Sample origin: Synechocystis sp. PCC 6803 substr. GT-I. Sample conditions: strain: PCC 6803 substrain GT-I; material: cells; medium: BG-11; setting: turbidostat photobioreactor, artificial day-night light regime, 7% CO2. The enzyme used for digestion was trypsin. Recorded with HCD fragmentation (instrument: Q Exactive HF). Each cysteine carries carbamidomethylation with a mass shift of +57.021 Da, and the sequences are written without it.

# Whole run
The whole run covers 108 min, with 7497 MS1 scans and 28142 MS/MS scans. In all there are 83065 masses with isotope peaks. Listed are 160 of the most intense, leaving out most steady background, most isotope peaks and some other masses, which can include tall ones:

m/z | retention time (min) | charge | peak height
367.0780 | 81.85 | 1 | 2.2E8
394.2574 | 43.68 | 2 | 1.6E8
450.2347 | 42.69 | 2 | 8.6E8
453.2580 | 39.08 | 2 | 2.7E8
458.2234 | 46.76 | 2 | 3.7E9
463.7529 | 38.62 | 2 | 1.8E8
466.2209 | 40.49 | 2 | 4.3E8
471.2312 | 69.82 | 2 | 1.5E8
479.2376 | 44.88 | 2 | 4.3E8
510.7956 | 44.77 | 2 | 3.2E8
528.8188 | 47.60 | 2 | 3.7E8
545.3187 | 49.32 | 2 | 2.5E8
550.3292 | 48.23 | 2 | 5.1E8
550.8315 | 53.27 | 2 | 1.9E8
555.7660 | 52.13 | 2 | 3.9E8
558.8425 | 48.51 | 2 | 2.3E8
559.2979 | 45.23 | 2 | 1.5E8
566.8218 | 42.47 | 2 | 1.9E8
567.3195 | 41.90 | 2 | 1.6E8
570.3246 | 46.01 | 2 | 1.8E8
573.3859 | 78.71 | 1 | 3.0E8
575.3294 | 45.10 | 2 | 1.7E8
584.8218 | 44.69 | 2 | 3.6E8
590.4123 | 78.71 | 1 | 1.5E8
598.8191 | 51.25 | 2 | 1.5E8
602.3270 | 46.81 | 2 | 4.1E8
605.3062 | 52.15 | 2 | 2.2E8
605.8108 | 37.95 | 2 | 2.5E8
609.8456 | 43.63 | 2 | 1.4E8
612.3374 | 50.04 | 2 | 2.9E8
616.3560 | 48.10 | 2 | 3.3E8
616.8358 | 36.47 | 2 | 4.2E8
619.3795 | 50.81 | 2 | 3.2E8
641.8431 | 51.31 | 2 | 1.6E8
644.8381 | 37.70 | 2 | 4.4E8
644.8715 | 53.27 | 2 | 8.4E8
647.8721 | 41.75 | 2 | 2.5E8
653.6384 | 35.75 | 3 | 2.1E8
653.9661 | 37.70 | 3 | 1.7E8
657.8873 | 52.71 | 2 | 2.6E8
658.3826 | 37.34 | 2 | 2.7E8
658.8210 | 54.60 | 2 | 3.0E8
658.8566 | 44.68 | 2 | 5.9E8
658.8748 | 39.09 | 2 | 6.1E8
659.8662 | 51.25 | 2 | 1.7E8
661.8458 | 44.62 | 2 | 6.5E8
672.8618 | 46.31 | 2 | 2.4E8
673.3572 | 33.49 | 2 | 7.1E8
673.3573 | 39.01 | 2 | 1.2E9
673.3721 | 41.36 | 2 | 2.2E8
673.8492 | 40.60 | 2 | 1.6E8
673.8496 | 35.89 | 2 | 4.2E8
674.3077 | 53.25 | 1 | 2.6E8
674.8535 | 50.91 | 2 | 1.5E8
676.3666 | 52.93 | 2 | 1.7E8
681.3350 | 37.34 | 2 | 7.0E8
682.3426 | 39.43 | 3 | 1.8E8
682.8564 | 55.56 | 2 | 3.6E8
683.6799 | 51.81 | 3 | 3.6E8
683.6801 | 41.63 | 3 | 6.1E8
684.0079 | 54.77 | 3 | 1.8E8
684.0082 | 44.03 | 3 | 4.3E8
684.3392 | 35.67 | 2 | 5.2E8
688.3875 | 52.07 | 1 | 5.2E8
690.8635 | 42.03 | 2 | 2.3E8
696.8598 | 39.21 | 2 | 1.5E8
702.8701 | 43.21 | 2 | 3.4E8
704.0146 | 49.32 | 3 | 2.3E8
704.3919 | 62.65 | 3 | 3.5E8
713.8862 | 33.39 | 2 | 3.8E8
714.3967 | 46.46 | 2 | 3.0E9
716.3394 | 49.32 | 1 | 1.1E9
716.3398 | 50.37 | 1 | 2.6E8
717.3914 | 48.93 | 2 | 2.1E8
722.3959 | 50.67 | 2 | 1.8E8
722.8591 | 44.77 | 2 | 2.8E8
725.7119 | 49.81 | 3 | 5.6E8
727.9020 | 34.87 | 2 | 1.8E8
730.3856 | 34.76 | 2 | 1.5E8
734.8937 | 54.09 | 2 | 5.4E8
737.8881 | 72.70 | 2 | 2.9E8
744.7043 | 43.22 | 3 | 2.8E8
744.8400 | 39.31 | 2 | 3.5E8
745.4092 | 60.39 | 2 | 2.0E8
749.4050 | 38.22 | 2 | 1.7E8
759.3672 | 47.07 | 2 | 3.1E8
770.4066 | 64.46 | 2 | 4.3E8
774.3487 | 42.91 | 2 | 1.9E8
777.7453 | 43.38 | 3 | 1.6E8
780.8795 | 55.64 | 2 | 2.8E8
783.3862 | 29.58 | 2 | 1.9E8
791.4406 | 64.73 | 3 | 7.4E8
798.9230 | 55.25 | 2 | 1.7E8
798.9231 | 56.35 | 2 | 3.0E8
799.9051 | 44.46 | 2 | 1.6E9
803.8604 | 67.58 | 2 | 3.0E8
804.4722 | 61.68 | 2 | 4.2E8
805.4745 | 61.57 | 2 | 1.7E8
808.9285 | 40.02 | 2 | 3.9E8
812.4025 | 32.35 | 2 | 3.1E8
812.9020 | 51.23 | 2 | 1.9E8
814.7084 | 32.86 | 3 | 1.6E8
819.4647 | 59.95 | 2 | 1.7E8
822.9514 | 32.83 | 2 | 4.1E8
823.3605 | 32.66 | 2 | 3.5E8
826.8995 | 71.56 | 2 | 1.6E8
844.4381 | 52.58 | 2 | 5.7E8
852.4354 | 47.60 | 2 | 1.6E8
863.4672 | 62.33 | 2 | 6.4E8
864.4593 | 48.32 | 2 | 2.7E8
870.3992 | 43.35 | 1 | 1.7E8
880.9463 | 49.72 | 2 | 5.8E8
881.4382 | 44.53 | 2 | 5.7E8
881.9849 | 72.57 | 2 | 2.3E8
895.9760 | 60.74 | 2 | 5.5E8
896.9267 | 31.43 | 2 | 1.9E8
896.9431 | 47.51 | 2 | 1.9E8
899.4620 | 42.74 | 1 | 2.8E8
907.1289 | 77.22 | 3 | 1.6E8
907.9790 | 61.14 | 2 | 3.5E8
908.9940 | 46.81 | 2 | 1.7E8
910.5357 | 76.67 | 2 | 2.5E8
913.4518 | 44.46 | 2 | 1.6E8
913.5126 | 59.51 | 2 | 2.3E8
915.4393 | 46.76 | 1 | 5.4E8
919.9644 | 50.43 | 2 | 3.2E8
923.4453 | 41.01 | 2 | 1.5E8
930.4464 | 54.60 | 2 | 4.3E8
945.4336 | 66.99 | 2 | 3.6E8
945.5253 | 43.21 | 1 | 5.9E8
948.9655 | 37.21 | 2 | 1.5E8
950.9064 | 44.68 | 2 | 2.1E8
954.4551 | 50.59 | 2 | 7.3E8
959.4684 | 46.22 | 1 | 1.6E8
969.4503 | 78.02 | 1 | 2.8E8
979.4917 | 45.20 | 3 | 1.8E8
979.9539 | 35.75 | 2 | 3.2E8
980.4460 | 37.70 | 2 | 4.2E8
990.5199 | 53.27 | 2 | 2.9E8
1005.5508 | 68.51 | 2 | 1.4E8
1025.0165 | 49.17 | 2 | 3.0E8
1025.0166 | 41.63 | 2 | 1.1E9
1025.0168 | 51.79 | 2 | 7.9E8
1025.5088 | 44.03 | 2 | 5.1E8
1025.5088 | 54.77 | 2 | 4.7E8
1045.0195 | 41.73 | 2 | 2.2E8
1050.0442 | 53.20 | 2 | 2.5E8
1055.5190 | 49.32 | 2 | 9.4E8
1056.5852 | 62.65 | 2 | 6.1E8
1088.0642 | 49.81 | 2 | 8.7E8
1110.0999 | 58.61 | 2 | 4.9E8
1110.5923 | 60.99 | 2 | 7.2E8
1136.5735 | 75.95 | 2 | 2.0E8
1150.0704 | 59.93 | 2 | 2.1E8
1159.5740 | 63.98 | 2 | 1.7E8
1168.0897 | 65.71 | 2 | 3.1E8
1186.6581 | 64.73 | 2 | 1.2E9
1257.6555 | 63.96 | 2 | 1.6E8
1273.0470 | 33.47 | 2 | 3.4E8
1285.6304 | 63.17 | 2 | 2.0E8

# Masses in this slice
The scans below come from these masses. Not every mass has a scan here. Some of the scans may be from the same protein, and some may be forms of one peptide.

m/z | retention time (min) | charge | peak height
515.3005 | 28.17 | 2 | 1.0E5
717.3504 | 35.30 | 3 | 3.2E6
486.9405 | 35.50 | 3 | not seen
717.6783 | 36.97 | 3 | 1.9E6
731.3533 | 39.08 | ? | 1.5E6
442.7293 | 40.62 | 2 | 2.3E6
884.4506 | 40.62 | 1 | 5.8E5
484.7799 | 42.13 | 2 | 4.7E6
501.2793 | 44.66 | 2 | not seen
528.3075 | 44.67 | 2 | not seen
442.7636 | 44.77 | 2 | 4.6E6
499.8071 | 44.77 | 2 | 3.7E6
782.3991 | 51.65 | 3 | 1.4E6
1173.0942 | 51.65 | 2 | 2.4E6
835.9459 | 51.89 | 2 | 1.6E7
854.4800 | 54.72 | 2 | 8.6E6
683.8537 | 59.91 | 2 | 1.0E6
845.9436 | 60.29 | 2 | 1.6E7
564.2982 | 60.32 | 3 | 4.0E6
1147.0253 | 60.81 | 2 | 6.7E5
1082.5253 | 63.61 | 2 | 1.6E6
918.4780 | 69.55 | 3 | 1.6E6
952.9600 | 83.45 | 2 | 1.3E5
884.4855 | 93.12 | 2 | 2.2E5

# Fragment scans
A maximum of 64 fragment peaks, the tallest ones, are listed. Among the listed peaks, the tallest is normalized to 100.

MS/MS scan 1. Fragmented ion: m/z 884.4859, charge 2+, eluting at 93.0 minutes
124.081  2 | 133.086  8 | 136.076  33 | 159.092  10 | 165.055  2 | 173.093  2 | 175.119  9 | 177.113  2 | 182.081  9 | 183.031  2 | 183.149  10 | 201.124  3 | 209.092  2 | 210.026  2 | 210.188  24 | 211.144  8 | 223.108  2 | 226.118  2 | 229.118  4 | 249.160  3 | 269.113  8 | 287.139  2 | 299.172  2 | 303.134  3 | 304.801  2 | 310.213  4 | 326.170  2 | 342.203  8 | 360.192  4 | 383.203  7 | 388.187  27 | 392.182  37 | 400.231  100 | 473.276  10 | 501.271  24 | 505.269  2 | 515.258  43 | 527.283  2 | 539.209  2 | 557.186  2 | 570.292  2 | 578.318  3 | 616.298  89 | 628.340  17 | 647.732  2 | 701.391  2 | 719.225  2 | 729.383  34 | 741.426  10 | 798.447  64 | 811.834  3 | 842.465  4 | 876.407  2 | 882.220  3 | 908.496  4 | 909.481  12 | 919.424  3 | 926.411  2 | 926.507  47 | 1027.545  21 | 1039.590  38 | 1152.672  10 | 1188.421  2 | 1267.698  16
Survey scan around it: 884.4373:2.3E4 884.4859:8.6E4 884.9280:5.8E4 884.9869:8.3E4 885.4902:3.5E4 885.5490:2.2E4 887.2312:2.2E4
Annotated peaks: 136.076: imm(Y); 175.119: y1; 201.124: internal-LD-28; 226.118: internal-PQ; 229.118: internal-LD; 299.172: internal-LQG; 326.170: internal-IDP; 342.203: internal-LDL; 360.192: a3; 383.203: y3-17; 388.187: b3; 392.182: internal-YLD; 400.231: y3; 473.276: a4; 501.271: b4; 505.269: internal-LYLD; 515.258: y4; 616.298: b5; 628.340: y5; 701.391: a6; 729.383: b6; 741.426: y6; 798.447: y7; 842.465: b7; 908.496: y8-18; 909.481: y8-17; 926.507: y8; 1027.545: b9; 1039.590: y9; 1152.672: y10; 1267.698: y11
Putative IDs:
#1 (pyro)-QLYLDLLQGLIDPQR: 99%
Protein: Diflavin flavoprotein A 1 (dfa1, Q55393)

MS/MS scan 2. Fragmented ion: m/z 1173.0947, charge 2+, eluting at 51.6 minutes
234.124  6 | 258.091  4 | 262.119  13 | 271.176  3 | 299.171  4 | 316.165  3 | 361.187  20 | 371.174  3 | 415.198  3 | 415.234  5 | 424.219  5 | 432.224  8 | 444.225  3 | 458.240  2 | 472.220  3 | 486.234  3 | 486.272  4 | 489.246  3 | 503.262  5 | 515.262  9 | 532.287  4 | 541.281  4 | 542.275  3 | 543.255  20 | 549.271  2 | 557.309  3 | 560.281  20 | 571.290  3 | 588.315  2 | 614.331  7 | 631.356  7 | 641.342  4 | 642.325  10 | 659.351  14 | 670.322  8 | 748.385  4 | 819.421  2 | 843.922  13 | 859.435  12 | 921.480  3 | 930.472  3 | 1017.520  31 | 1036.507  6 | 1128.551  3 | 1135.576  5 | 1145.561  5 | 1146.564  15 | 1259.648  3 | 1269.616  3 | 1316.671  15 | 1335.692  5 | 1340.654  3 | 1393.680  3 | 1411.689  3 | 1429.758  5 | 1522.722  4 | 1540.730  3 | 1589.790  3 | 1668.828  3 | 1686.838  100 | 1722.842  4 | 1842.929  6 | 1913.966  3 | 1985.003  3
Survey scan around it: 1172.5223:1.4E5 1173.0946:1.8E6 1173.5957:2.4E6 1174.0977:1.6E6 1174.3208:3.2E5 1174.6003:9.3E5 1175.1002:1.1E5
Annotated peaks: 234.124: a2; 258.091: internal-PC; 262.119: b2; 299.171: internal-VAAG; 361.187: b3; 371.174: internal-PCL; 415.198: b4-17; 432.224: b4; 444.225: internal-CLGI; 486.234: b5-17; 503.262: b5; 532.287: a6; 541.281: internal-PCLGI; 542.275: b6-18; 543.255: b6-17; 560.281: b6; 631.356: a7; 641.342: b7-18; 642.325: b7-17; 659.351: b7; 670.322: internal-PCLGIE; 748.385: y8; 819.421: y9; 843.922: y17^2; 1017.520: y11; 1128.551: y12-18; 1146.564: y12; 1259.648: y13; 1316.671: y14; 1429.758: y15; 1589.790: y16; 1668.828: y17-18; 1686.838: y17; 1842.929: y19; 1913.966: y20; 1985.003: y21
Putative IDs:
#1 NFVAAGVPCLGIEPTASTAAAAEK: 99%
Protein: Slr1610 protein (slr1610, P72888)

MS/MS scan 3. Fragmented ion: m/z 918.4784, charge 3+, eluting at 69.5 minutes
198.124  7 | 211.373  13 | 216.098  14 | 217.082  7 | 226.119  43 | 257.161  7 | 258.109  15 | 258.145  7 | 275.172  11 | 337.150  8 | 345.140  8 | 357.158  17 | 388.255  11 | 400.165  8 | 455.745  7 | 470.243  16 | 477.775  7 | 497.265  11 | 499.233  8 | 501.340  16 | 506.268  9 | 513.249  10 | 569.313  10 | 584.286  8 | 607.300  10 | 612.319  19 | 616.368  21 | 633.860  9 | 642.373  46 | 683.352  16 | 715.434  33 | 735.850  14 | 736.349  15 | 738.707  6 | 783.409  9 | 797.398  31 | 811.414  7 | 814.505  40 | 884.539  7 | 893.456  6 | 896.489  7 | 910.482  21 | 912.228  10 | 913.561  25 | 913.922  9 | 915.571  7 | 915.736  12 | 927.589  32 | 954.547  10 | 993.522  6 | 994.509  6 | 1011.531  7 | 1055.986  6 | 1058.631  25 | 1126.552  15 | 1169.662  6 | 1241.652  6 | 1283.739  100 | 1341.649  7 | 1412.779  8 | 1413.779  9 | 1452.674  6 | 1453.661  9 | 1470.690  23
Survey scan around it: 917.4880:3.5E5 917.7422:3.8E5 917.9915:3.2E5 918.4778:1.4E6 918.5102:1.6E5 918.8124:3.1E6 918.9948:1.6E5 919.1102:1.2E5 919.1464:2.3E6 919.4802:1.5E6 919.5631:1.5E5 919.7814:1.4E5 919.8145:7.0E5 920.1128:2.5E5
Annotated peaks: 198.124: internal-PQ-28; 216.098: internal-SQ; 217.082: internal-TD; 226.119: internal-PQ; 257.161: y2-18; 258.109: internal-QE; 258.145: y2-17; 275.172: y2; 345.140: internal-SQE; 357.158: internal-PQM; 388.255: y3; 400.165: internal-PACA; 470.243: internal-PQML; 499.233: b5; 501.340: y4; 513.249: internal-PACAL; 569.313: internal-PQMLV; 584.286: internal-PACALA; 612.319: b6; 616.368: y5; 633.860: y11-17^2; 642.373: y11^2; 683.352: b7; 715.434: y6; 797.398: b8; 814.505: y7; 893.456: b9-17; 910.482: b9; 927.589: y8; 993.522: b10-18; 994.509: b10-17; 1011.531: b10; 1058.631: y9; 1126.552: b11; 1169.662: y10-17; 1283.739: y11; 1341.649: b13; 1412.779: y12; 1413.779: y12+i; 1452.674: b14-18; 1453.661: b14-17; 1470.690: b14
Putative IDs:
#1 VPACALANLTDSQEPQMLVVDLLQK: 90%
#2 PVACALANLTDSQEPQMLVVDLLQK: 10%
Protein: Helicase of the snf2/rad54 family (sll1366, P74552)

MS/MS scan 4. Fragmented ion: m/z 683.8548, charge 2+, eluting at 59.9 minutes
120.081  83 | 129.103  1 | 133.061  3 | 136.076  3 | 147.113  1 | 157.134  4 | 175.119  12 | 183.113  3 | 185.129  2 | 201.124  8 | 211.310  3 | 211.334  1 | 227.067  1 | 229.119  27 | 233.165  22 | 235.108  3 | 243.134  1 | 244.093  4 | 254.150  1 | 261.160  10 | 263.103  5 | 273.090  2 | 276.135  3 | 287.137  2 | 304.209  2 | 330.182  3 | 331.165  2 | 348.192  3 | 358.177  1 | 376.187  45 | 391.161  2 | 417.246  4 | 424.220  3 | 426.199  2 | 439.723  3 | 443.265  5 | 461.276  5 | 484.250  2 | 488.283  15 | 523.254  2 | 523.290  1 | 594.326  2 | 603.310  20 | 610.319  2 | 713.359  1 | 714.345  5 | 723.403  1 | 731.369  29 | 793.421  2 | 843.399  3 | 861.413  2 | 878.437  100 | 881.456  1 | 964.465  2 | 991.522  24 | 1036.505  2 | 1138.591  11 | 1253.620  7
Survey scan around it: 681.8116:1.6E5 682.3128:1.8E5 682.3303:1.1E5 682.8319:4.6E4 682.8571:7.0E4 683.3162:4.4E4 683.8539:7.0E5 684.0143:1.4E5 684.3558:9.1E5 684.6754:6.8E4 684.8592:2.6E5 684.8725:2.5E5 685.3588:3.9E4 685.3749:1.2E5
Annotated peaks: 120.081: imm(F); 157.134: internal-AL-28; 175.119: y1; 185.129: internal-AL; 201.124: a2; 229.119: b2; 233.165: internal-FI-28; 235.108: internal-DF-28; 243.134: internal-LE; 244.093: internal-QD; 261.160: internal-FI; 263.103: internal-DF; 276.135: internal-FQ; 287.137: y2-17; 348.192: a3; 358.177: b3-18; 376.187: b3; 391.161: internal-FQD; 417.246: y3; 439.723: y7^2; 488.283: y4; 523.254: internal-DFIF; 603.310: y5; 713.359: y6-18; 714.345: y6-17; 731.369: y6; 861.413: b7-18; 878.437: y7; 991.522: y8; 1138.591: y9; 1253.620: y10
Putative IDs:
#1 LDFIFQDALER: 99%
Protein: Threonine--tRNA ligase (thrS, Q55806)

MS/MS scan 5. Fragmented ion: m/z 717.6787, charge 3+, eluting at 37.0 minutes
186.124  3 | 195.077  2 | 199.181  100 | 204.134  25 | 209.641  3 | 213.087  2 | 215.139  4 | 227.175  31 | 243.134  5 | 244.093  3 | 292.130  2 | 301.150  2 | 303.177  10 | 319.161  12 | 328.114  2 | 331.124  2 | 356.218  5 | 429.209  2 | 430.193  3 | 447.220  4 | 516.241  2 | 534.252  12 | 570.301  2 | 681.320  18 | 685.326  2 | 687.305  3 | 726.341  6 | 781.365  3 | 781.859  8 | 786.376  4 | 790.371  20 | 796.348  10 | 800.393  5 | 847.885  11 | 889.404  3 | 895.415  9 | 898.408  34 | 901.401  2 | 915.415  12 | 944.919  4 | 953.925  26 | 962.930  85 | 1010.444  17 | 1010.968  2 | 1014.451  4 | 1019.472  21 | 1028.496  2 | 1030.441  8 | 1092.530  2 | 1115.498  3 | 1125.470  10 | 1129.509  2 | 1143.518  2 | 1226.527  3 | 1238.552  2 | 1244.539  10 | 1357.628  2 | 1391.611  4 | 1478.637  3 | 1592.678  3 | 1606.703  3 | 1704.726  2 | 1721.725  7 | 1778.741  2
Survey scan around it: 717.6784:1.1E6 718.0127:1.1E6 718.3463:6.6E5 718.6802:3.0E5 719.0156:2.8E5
Annotated peaks: 186.124: y2-18; 199.181: a2; 204.134: y2; 215.139: internal-IE-28; 227.175: b2; 243.134: internal-IE; 244.093: internal-DQ; 301.150: y3-18; 319.161: y3; 331.124: internal-SQD; 356.218: b3; 429.209: y4-18; 430.193: y4-17; 447.220: y4; 516.241: y5-18; 534.252: y5; 681.320: y6; 726.341: y13^2; 781.365: y14-18^2; 781.859: y14-17^2; 790.371: y14^2; 796.348: y7; 800.393: b14-18^2; 847.885: y15^2; 889.404: y16-18^2; 895.415: y8; 898.408: y16^2; 953.925: y17-18^2; 962.930: y17^2; 1010.444: y9; 1019.472: y18^2; 1125.470: y10; 1238.552: y11
Putative IDs:
#1 IIETDQGRLN(deam)DVDFSQDGK: 99%
Protein: Uncharacterized WD repeat-containing protein slr1410 (slr1410, P73595)

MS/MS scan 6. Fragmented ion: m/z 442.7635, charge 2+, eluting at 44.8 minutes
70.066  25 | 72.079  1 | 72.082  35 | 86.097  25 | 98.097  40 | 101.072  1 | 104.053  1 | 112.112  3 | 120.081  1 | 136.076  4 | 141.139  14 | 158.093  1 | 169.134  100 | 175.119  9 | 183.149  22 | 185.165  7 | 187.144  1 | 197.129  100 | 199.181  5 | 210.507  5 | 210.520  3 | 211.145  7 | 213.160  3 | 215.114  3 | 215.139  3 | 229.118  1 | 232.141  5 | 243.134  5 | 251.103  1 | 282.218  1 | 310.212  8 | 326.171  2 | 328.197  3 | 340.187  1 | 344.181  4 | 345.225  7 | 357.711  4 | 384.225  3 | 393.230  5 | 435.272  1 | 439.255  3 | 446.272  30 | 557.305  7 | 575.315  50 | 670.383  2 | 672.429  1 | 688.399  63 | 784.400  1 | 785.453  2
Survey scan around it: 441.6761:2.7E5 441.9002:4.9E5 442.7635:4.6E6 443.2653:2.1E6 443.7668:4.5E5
Annotated peaks: no ion series assigned
Putative IDs: unknown

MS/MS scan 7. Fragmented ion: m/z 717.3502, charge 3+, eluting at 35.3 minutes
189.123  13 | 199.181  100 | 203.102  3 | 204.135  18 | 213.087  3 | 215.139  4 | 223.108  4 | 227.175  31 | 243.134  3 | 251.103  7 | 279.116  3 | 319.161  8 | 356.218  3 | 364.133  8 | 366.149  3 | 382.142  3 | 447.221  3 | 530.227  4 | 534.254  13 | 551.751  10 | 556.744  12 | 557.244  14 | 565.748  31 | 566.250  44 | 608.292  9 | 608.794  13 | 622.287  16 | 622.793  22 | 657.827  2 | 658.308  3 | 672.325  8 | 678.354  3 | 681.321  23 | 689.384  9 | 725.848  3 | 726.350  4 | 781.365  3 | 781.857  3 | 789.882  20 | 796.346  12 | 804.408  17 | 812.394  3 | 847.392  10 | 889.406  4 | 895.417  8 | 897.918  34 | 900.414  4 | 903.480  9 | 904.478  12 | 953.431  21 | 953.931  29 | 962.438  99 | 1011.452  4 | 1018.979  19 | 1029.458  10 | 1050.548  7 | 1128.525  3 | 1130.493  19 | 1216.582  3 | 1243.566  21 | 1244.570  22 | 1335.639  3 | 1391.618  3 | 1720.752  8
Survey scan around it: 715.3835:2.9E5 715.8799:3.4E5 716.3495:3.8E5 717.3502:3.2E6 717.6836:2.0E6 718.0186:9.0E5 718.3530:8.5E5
Relative to scan 5, this peptide measures about 0.99 Da lighter. Shared peaks include scan 5's b3, y2, y3, y4, y5, y6, y7 and y8. Moved by the same mass, divided by the ion's charge: scan 5's y13^2 to 725.848, y14^2 to 789.882, y15^2 to 847.392, y16^2 to 897.918, y17^2 to 962.438.
Annotated peaks: 199.181: a2; 204.135: y2; 215.139: internal-IE-28; 227.175: b2; 243.134: internal-IE; 319.161: y3; 356.218: b3; 447.221: y4; 534.254: y5; 681.321: y6; 725.848: y13^2; 726.350: y13^2+i; 781.365: y14-17^2; 789.882: y14^2; 796.346: y7; 847.392: y15^2; 889.406: y16-17^2; 895.417: y8; 897.918: y16^2; 953.431: y17-18^2; 953.931: y17-17^2; 962.438: y17^2; 1018.979: y18^2
Putative IDs:
#1 IIETDQGRLNDVDFSQDGK: 99%
Protein: Uncharacterized WD repeat-containing protein slr1410 (slr1410, P73595)

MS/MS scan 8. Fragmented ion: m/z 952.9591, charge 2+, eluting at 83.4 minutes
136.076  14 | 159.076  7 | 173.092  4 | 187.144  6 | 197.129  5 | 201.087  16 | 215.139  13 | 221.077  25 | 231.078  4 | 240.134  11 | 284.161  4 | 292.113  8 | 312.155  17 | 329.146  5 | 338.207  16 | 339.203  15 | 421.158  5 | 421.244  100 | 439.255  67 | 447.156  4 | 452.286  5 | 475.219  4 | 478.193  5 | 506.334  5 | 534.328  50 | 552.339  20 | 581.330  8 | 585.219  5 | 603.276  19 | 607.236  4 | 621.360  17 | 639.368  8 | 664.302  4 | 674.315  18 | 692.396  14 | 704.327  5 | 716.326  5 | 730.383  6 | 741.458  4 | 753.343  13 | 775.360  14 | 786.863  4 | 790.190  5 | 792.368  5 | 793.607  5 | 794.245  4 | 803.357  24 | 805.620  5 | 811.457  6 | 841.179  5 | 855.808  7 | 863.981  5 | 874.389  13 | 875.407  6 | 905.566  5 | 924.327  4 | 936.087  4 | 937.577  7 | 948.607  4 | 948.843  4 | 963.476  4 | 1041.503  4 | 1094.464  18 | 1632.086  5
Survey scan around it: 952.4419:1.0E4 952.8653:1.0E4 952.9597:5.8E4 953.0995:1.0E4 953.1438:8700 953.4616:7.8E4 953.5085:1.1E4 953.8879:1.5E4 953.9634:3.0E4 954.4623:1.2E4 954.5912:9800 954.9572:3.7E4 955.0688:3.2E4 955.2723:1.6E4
Annotated peaks: 136.076: imm(Y); 159.076: internal-SA; 173.092: internal-AT; 187.144: internal-LT-28; 197.129: a2; 201.087: internal-AE; 215.139: internal-LT; 221.077: y2; 292.113: y3; 312.155: internal-PVD; 329.146: internal-QAE; 338.207: b3; 421.158: y4; 421.244: b4-18; 439.255: b4; 475.219: internal-PVDY; 478.193: internal-DYQA; 534.328: b5-18; 552.339: b5; 603.276: internal-PVDYQ; 621.360: b6-18; 639.368: b6; 674.315: internal-PVDYQA; 692.396: b7-18; 811.457: b8; 1094.464: y10
Putative IDs:
#1 (pyro)-QLLTLSATPVDYQAEASD: 90%
Protein: Helicase of the snf2/rad54 family (sll1366, P74552)

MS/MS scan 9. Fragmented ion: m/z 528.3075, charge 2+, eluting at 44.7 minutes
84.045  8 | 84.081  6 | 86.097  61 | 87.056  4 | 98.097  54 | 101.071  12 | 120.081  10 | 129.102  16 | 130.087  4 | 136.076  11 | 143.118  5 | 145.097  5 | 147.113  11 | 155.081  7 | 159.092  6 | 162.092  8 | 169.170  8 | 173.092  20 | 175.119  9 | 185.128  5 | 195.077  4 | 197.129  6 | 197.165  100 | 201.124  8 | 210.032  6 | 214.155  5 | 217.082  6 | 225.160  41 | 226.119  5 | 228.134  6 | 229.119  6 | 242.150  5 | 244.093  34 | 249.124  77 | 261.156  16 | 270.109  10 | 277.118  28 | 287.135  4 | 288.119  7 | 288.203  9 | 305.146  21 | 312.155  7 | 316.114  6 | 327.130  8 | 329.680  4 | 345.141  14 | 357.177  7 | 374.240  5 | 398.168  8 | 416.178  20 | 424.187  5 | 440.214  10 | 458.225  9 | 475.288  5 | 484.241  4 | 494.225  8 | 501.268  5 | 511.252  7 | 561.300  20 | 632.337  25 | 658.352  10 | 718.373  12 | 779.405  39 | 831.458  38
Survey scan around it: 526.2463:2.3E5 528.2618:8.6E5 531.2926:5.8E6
Annotated peaks: 84.045: imm(E-18); 84.081: imm(K-17); 86.097: imm(L/I); 87.056: imm(N); 98.097: a1; 129.102: y1-18; 130.087: y1-17; 147.113: y1; 197.165: a2; 225.160: b2; 261.156: y2; 327.130: internal-NET-18; 345.141: internal-NET; 357.177: internal-LNE; 374.240: y3; 458.225: internal-LNET; 475.288: y4; 718.373: y6; 831.458: y7
Putative IDs:
#1 (+26)-VVLNETINK: 75%
Protein: Large ribosomal subunit protein bL9 (rplI, P42352), if the peptide is right

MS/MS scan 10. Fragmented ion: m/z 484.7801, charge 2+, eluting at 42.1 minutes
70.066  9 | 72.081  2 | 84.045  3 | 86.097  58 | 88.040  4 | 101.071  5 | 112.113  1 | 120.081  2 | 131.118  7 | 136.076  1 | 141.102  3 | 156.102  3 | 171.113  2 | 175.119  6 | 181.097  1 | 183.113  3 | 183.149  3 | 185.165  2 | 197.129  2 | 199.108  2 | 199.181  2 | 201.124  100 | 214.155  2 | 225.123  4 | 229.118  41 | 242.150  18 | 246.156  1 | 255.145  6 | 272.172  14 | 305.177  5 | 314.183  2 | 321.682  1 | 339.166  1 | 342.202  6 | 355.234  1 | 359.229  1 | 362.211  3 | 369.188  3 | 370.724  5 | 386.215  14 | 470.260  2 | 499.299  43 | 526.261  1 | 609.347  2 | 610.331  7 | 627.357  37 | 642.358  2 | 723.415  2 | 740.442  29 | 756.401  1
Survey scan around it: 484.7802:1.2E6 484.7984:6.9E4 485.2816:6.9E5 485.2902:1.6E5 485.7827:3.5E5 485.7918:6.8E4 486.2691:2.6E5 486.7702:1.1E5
Annotated peaks: 70.066: imm(P); 84.045: imm(Q-17); 86.097: imm(L/I); 88.040: a1; 101.071: imm(Q); 175.119: y1; 201.124: a2; 214.155: internal-LQ-28; 229.118: b2; 242.150: internal-LQ; 255.145: y2-17; 272.172: y2; 314.183: y5^2; 342.202: b3; 355.234: internal-ILQ; 362.211: y6-17^2; 369.188: y3-17; 370.724: y6^2; 386.215: y3; 470.260: b4; 499.299: y4; 610.331: y5-17; 627.357: y5; 723.415: y6-17; 740.442: y6
Putative IDs:
#1 DILQLNPR: 99%
Protein: Diflavin flavoprotein A 1 (dfa1, Q55393)

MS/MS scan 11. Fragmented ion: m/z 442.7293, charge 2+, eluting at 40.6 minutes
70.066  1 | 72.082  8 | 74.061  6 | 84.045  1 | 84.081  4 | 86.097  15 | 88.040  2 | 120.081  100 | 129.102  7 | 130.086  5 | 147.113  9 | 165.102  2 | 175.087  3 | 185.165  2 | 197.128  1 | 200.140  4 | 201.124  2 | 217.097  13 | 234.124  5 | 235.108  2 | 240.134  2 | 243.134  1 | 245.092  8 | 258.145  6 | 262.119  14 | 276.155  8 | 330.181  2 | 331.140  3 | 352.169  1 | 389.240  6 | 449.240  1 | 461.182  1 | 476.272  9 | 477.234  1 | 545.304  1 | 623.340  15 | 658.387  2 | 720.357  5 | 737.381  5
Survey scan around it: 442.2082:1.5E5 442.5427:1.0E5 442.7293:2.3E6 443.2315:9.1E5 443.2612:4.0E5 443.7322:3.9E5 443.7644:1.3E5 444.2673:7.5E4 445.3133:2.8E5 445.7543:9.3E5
Annotated peaks: 84.045: imm(E-18); 84.081: imm(K-17); 86.097: imm(L/I); 120.081: imm(F); 129.102: y1-18; 130.086: y1-17; 147.113: y1; 201.124: internal-SL; 217.097: internal-FS-18; 234.124: a2; 235.108: internal-FS; 243.134: internal-LE; 245.092: b2-17; 258.145: y2-18; 262.119: b2; 276.155: y2; 389.240: y3; 476.272: y4; 477.234: internal-FSLE; 623.340: y5; 720.357: y6-17; 737.381: y6
Putative IDs:
#1 FNFSLEK: 99%
Protein: Slr1732 protein (slr1732, P73716)

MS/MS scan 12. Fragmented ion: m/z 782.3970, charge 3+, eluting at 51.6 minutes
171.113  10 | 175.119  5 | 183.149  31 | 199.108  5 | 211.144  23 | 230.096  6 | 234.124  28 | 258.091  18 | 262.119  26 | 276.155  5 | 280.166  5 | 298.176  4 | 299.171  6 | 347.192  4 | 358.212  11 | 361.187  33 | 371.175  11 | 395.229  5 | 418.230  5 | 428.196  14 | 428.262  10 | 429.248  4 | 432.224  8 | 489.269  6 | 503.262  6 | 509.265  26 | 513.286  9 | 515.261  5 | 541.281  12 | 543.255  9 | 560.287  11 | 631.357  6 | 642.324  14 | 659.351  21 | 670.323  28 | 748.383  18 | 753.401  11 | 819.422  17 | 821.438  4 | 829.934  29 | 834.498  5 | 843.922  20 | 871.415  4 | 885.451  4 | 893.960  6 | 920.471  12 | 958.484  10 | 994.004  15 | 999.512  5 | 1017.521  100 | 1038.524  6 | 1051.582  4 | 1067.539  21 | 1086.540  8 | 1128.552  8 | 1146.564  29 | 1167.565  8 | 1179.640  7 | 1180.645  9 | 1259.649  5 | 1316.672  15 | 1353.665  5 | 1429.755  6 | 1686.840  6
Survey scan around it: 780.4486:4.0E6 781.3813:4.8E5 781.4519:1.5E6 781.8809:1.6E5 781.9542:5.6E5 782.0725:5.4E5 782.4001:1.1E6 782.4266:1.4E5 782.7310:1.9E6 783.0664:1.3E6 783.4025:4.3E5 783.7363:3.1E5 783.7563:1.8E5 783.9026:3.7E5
Same neutral mass as scan 2, at another charge and at about the same time. Shared peaks include scan 2's y9, y11, y12, y13, y14, y15, y17 and y17^2.
Annotated peaks: 171.113: internal-VA; 199.108: internal-PT; 230.096: internal-PC-28; 234.124: a2; 258.091: internal-PC; 262.119: b2; 276.155: y2; 299.171: internal-VAAG; 347.192: y3; 361.187: b3; 371.175: internal-PCL; 418.230: y4; 428.196: internal-PCLG; 432.224: b4; 489.269: y5; 503.262: b5; 509.265: y11^2; 541.281: internal-PCLGI; 543.255: b6-17; 560.287: b6; 631.357: a7; 642.324: b7-17; 659.351: b7; 670.323: internal-PCLGIE; 748.383: y8; 819.422: y9; 843.922: y17^2; 920.471: y10; 999.512: y11-18; 1017.521: y11; 1086.540: b11; 1128.552: y12-18; 1146.564: y12; 1259.649: y13; 1316.672: y14; 1429.755: y15; 1686.840: y17
Putative IDs:
#1 NFVAAGVPCLGIEPTASTAAAAEK: 99%
Protein: Slr1610 protein (slr1610, P72888)

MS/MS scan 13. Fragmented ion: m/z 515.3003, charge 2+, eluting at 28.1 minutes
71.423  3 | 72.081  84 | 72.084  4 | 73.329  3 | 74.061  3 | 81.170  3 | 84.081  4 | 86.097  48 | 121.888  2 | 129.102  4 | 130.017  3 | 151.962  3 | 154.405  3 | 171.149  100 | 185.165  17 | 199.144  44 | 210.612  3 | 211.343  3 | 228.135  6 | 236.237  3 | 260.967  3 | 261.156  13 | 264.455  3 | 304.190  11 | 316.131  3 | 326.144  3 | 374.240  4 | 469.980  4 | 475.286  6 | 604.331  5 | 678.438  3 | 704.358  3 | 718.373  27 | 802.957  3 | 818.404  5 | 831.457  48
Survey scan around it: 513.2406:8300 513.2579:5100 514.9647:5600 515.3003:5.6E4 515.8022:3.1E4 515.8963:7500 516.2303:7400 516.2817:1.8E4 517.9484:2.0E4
Annotated peaks: 72.081: imm(V); 74.061: imm(T); 84.081: imm(K-17); 86.097: imm(L/I); 129.102: y1-18; 171.149: a2; 199.144: b2; 228.135: internal-LN; 261.156: y2; 374.240: y3; 475.286: y4; 604.331: y5; 718.373: y6; 831.457: y7
Putative IDs:
#1 VVLNETINK: 99%
Protein: Large ribosomal subunit protein bL9 (rplI, P42352)

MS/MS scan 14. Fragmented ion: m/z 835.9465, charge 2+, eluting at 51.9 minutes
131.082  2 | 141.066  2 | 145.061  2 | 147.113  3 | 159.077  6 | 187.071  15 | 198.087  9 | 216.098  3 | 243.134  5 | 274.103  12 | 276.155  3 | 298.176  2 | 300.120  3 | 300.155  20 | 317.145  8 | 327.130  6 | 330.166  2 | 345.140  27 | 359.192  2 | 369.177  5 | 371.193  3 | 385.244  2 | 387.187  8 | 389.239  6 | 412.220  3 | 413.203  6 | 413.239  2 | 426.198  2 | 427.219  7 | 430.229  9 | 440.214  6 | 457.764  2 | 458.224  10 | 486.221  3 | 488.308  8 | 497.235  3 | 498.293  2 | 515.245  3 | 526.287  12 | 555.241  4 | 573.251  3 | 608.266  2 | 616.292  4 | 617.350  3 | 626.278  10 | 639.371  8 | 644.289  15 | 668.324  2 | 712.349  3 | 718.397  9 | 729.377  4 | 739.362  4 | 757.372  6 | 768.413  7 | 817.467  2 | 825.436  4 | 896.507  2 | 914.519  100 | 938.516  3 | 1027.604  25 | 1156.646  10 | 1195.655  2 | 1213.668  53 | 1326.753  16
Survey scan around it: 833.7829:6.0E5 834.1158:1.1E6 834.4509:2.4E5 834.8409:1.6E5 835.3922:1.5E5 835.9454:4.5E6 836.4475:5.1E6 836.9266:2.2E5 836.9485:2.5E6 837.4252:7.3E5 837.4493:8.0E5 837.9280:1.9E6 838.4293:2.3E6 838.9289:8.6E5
Annotated peaks: 131.082: a2; 141.066: b2-18; 145.061: internal-SG; 147.113: y1; 159.077: b2; 187.071: internal-GE; 198.087: b3-18; 216.098: b3; 243.134: internal-EL; 274.103: internal-SGE; 276.155: y2; 298.176: internal-PVT; 300.155: internal-GEL; 317.145: a4; 327.130: b4-18; 330.166: internal-VTE; 345.140: b4; 387.187: internal-SGEL; 389.239: y3; 413.239: internal-LGEI; 427.219: internal-PVTE; 430.229: a5; 440.214: b5-18; 457.764: y8^2; 458.224: b5; 488.308: y4; 497.235: b6-18; 515.245: b6; 526.287: internal-PVTEV; 616.292: a7; 617.350: y5; 626.278: b7-18; 639.371: internal-PVTEVL; 644.289: b7; 718.397: y6; 729.377: a8; 739.362: b8-18; 757.372: b8; 817.467: y7; 896.507: y8-18; 914.519: y8; 1027.604: y9; 1156.646: y10; 1195.655: y11-18; 1213.668: y11; 1326.753: y12
Putative IDs:
#1 ASGELGEIPVTEVLEK: 99%
Protein: Threonine--tRNA ligase (thrS, Q55806)

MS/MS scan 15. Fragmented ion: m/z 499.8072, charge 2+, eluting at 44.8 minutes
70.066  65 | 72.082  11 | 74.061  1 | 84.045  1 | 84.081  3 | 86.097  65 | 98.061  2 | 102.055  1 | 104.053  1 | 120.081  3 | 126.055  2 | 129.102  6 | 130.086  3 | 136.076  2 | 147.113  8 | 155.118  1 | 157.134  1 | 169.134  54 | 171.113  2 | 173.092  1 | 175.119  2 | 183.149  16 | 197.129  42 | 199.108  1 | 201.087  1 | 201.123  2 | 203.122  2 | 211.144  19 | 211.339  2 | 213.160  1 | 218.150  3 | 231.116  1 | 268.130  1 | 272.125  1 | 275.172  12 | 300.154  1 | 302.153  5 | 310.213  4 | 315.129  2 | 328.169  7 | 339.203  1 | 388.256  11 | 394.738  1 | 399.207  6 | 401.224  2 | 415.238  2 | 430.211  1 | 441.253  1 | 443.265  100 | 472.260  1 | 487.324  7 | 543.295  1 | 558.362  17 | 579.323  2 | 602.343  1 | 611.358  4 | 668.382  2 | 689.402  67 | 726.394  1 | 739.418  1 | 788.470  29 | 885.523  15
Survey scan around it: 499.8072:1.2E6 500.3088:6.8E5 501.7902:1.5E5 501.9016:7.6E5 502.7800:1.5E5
Annotated peaks: 70.066: imm(P); 72.082: imm(V); 84.081: imm(K-17); 86.097: imm(L/I); 104.053: imm(M); 129.102: y1-18; 130.086: y1-17; 147.113: y1; 169.134: internal-PV-28; 171.113: internal-AV; 183.149: a2; 197.129: internal-PV; 201.123: y2-17; 203.122: internal-VM-28; 211.144: b2; 213.160: internal-VI; 218.150: y2; 231.116: internal-VM; 275.172: y3; 302.153: internal-VMA; 310.213: b3; 328.169: internal-PVM; 388.256: y4; 394.738: y8^2; 399.207: internal-PVMA; 401.224: internal-VMAV; 415.238: internal-MAVI; 441.253: b4; 443.265: y9^2; 487.324: y5; 558.362: y6; 611.358: b6; 689.402: y7; 788.470: y8; 885.523: y9
Putative IDs:
#1 IPVMAVIGAK: 99%
Protein: Threonine--tRNA ligase (thrS, Q55806)

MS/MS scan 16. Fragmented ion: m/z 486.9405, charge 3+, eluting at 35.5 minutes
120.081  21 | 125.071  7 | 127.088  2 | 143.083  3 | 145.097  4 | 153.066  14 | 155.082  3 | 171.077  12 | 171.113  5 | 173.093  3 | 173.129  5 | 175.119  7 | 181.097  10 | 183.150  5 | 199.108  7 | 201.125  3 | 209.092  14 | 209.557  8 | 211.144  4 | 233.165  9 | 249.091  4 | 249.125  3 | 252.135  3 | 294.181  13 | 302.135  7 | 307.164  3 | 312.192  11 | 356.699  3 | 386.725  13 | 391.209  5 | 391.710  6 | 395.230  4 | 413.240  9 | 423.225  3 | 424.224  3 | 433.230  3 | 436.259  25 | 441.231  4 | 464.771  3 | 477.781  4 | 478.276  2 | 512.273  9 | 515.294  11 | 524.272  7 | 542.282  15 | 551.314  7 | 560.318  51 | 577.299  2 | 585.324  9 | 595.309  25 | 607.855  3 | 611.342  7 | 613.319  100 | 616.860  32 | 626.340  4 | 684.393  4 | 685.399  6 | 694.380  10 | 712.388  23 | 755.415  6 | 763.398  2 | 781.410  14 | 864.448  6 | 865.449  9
Annotated peaks: 120.081: imm(F); 175.119: y1; 199.108: a2; 209.092: b2-18; 312.192: a3; 386.725: y7^2; 436.259: y8^2; 477.781: y9-18^2; 515.294: y5; 551.314: y10-18^2; 560.318: y10^2; 607.855: y11-18^2; 616.860: y11^2; 755.415: y7-17
Putative IDs:
#1 EPLFTVTRPGVSR: 99%
Protein: Uncharacterized WD repeat-containing protein slr1410 (slr1410, P73595)

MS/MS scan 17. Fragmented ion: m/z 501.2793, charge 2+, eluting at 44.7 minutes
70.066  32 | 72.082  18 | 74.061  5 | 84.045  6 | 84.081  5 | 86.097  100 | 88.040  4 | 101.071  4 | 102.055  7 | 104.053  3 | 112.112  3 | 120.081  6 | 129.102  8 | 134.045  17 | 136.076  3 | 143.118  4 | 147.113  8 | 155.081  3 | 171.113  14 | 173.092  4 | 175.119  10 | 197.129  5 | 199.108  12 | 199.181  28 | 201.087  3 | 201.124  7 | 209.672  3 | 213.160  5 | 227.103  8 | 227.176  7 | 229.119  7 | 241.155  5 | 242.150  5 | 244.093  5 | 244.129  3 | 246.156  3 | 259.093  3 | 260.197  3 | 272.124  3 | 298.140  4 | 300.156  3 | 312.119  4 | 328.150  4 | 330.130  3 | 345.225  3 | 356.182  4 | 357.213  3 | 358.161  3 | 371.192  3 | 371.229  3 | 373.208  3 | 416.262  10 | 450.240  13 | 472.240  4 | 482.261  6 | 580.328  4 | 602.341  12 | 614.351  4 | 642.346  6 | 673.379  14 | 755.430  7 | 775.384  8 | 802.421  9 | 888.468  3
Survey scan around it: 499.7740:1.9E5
Annotated peaks: 84.081: imm(K-17); 86.097: imm(L/I); 88.040: imm(D); 134.045: y1; 199.181: a2; 227.176: b2; 229.119: y2-18; 357.213: internal-LDK; 472.240: internal-DKLD; 642.346: y6-18; 755.430: b7; 775.384: y7; 888.468: y8
Putative IDs:
#1 LLDKLDGLD: 55%
Protein: Ssr5117 protein (ssr5117, Q6ZEL3), if the peptide is right

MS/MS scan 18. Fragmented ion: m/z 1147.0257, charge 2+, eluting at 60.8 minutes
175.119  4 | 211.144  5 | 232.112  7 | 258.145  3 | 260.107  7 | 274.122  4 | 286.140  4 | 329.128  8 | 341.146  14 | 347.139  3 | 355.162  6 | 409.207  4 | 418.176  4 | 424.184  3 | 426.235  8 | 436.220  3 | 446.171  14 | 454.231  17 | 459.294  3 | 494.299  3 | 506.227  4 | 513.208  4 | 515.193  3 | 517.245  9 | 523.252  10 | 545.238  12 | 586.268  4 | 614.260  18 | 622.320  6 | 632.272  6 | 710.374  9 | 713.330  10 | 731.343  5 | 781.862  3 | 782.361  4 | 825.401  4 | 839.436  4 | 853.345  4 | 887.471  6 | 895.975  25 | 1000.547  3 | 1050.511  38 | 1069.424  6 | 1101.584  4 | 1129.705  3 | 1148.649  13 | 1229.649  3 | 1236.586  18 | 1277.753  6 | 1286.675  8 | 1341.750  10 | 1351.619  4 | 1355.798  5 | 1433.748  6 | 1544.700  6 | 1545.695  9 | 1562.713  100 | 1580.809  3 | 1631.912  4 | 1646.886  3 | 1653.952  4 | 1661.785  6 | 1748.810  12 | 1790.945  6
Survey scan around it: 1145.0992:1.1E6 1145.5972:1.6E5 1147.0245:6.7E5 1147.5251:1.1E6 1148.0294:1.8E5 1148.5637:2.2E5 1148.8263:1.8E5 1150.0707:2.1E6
Annotated peaks: 232.112: internal-CV-28; 258.145: a3; 260.107: internal-CV; 274.122: internal-IC; 286.140: b3; 329.128: internal-CVS-18; 341.146: internal-PQD; 347.139: internal-CVS; 418.176: a4; 446.171: b4; 494.299: y4; 513.208: internal-PNDW; 517.245: a5; 545.238: b5; 614.260: b6-18; 632.272: b6; 710.374: y6; 713.330: b7-18; 731.343: b7; 781.862: y13^2; 782.361: y13^2+i; 825.401: y7; 1050.511: y9; 1236.586: y10; 1351.619: y11; 1544.700: y13-18; 1545.695: y13-17; 1562.713: y13; 1661.785: y14; 1748.810: y15
Putative IDs:
#1 N(deam)GICVSVPNDWPQDTDFTVK: 98%
Protein: Slr0398 protein (slr0398, P74428)

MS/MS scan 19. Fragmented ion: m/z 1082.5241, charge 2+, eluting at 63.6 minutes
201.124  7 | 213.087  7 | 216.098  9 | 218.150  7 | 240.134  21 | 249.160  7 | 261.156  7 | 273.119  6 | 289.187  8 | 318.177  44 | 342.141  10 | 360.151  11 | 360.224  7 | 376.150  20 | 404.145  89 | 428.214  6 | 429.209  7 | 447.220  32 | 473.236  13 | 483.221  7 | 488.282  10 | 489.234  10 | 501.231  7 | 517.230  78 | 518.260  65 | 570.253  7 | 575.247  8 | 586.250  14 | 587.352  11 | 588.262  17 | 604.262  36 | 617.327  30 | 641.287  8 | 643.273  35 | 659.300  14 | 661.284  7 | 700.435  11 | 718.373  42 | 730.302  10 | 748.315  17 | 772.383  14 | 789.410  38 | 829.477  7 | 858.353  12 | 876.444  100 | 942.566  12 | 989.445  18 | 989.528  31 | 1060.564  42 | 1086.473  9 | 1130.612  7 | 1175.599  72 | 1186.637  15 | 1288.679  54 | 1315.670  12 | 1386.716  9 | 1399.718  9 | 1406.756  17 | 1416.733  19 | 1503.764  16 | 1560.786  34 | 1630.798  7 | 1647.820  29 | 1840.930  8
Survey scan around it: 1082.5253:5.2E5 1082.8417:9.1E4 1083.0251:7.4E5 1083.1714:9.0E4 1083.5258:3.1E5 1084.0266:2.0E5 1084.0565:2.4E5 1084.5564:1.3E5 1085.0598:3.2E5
Annotated peaks: no ion series assigned
Putative IDs: unknown

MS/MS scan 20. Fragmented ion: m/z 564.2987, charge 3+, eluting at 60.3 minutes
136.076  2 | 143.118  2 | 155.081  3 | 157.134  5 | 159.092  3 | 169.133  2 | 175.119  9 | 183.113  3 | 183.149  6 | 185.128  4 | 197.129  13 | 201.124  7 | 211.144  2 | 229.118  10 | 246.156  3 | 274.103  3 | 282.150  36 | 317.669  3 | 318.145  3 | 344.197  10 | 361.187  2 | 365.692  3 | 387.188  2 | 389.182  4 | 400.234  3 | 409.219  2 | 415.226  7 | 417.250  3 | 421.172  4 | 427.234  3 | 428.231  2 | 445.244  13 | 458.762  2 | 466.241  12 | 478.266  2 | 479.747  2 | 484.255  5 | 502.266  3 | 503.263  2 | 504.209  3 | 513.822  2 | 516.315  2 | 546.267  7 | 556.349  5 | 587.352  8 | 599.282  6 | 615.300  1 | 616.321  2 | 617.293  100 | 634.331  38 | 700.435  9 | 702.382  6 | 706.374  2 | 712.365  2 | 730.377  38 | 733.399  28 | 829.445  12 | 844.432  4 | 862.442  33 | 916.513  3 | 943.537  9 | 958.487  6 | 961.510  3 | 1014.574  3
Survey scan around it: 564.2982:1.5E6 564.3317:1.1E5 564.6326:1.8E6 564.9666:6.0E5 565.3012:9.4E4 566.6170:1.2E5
Annotated peaks: 136.076: imm(Y); 155.081: internal-PG; 169.133: a2; 175.119: y1; 197.129: b2; 201.124: internal-DL-28; 229.118: internal-DL; 246.156: y2; 274.103: internal-TGD; 282.150: y5^2; 317.669: y6^2; 318.145: internal-PGY; 344.197: b3; 387.188: internal-TGDL; 389.182: internal-APGY; 409.219: y3; 417.250: a4; 421.172: internal-FTGD; 427.234: b4-18; 445.244: b4; 466.241: y4; 484.255: b5-18; 502.266: b5; 546.267: y5-17; 599.282: b6-18; 617.293: b6; 634.331: y6; 702.382: a7; 712.365: b7-18; 730.377: b7; 733.399: y7; 829.445: b8; 844.432: y8-18; 862.442: y8; 958.487: b9; 961.510: y9
Putative IDs:
#1 (+26)-LGFTGDLVEVAPGYAR: 90%
Protein: Large ribosomal subunit protein bL9 (rplI, P42352)

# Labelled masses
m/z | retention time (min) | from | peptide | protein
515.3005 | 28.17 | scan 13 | VVLNETINK | rplI
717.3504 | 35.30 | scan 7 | IIETDQGRLNDVDFSQDGK | slr1410
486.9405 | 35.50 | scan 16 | EPLFTVTRPGVSR | slr1410
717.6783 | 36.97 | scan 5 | IIETDQGRLN(deam)DVDFSQDGK | slr1410
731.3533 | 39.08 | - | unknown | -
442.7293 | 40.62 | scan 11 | FNFSLEK | Slr1732 protein (P73716)
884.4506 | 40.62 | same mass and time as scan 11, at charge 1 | FNFSLEK | Slr1732 protein (P73716)
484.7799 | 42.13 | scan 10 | DILQLNPR | dfa1
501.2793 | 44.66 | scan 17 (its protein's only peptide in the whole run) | LLDKLDGLD (uncertain) | Ssr5117 protein (Q6ZEL3), if the peptide is right (rests on one peptide)
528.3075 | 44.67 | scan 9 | (+26)-VVLNETINK (uncertain) | rplI, if the peptide is right
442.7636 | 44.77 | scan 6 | unknown | -
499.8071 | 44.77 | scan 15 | IPVMAVIGAK | thrS
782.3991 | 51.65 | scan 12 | NFVAAGVPCLGIEPTASTAAAAEK | Slr1610 protein (P72888)
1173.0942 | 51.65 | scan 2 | NFVAAGVPCLGIEPTASTAAAAEK | Slr1610 protein (P72888)
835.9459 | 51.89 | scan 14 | ASGELGEIPVTEVLEK | thrS
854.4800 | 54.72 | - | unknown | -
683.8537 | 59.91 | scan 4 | LDFIFQDALER | thrS
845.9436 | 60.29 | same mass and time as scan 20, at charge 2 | (+26)-LGFTGDLVEVAPGYAR | rplI
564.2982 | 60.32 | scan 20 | (+26)-LGFTGDLVEVAPGYAR | rplI
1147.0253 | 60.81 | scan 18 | N(deam)GICVSVPNDWPQDTDFTVK | Slr0398 protein (P74428)
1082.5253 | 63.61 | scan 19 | unknown | -
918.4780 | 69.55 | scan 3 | VPACALANLTDSQEPQMLVVDLLQK | Helicase of the snf2/rad54 family (P74552)
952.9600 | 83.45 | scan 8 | (pyro)-QLLTLSATPVDYQAEASD | Helicase of the snf2/rad54 family (P74552)
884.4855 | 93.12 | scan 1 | (pyro)-QLYLDLLQGLIDPQR | dfa1

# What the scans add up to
- Scans 1 and 10: 2 peptides of Diflavin flavoprotein A 1 (dfa1, Q55393). These scans cover residues 70-84 and 103-110 of its 573 residues.
- Scans 3 and 8: 2 peptides of Helicase of the snf2/rad54 family (sll1366, P74552). These scans cover residues 193-217 and 1022-1039 of its 1039 residues.
- Scans 4, 14 and 15: 3 peptides of Threonine--tRNA ligase (thrS, Q55806). These scans cover residues 431-441, 555-564 and 577-592 of its 603 residues.
- Scans 5, 7 and 16: 2 peptides of Uncharacterized WD repeat-containing protein slr1410 (slr1410, P73595). These scans cover residues 173-185 and 217-235 of its 334 residues.
- Scans 13 and 20: 2 peptides of Large ribosomal subunit protein bL9 (rplI, P42352). These scans cover residues 7-31 of its 152 residues. Scan 9 may belong here too.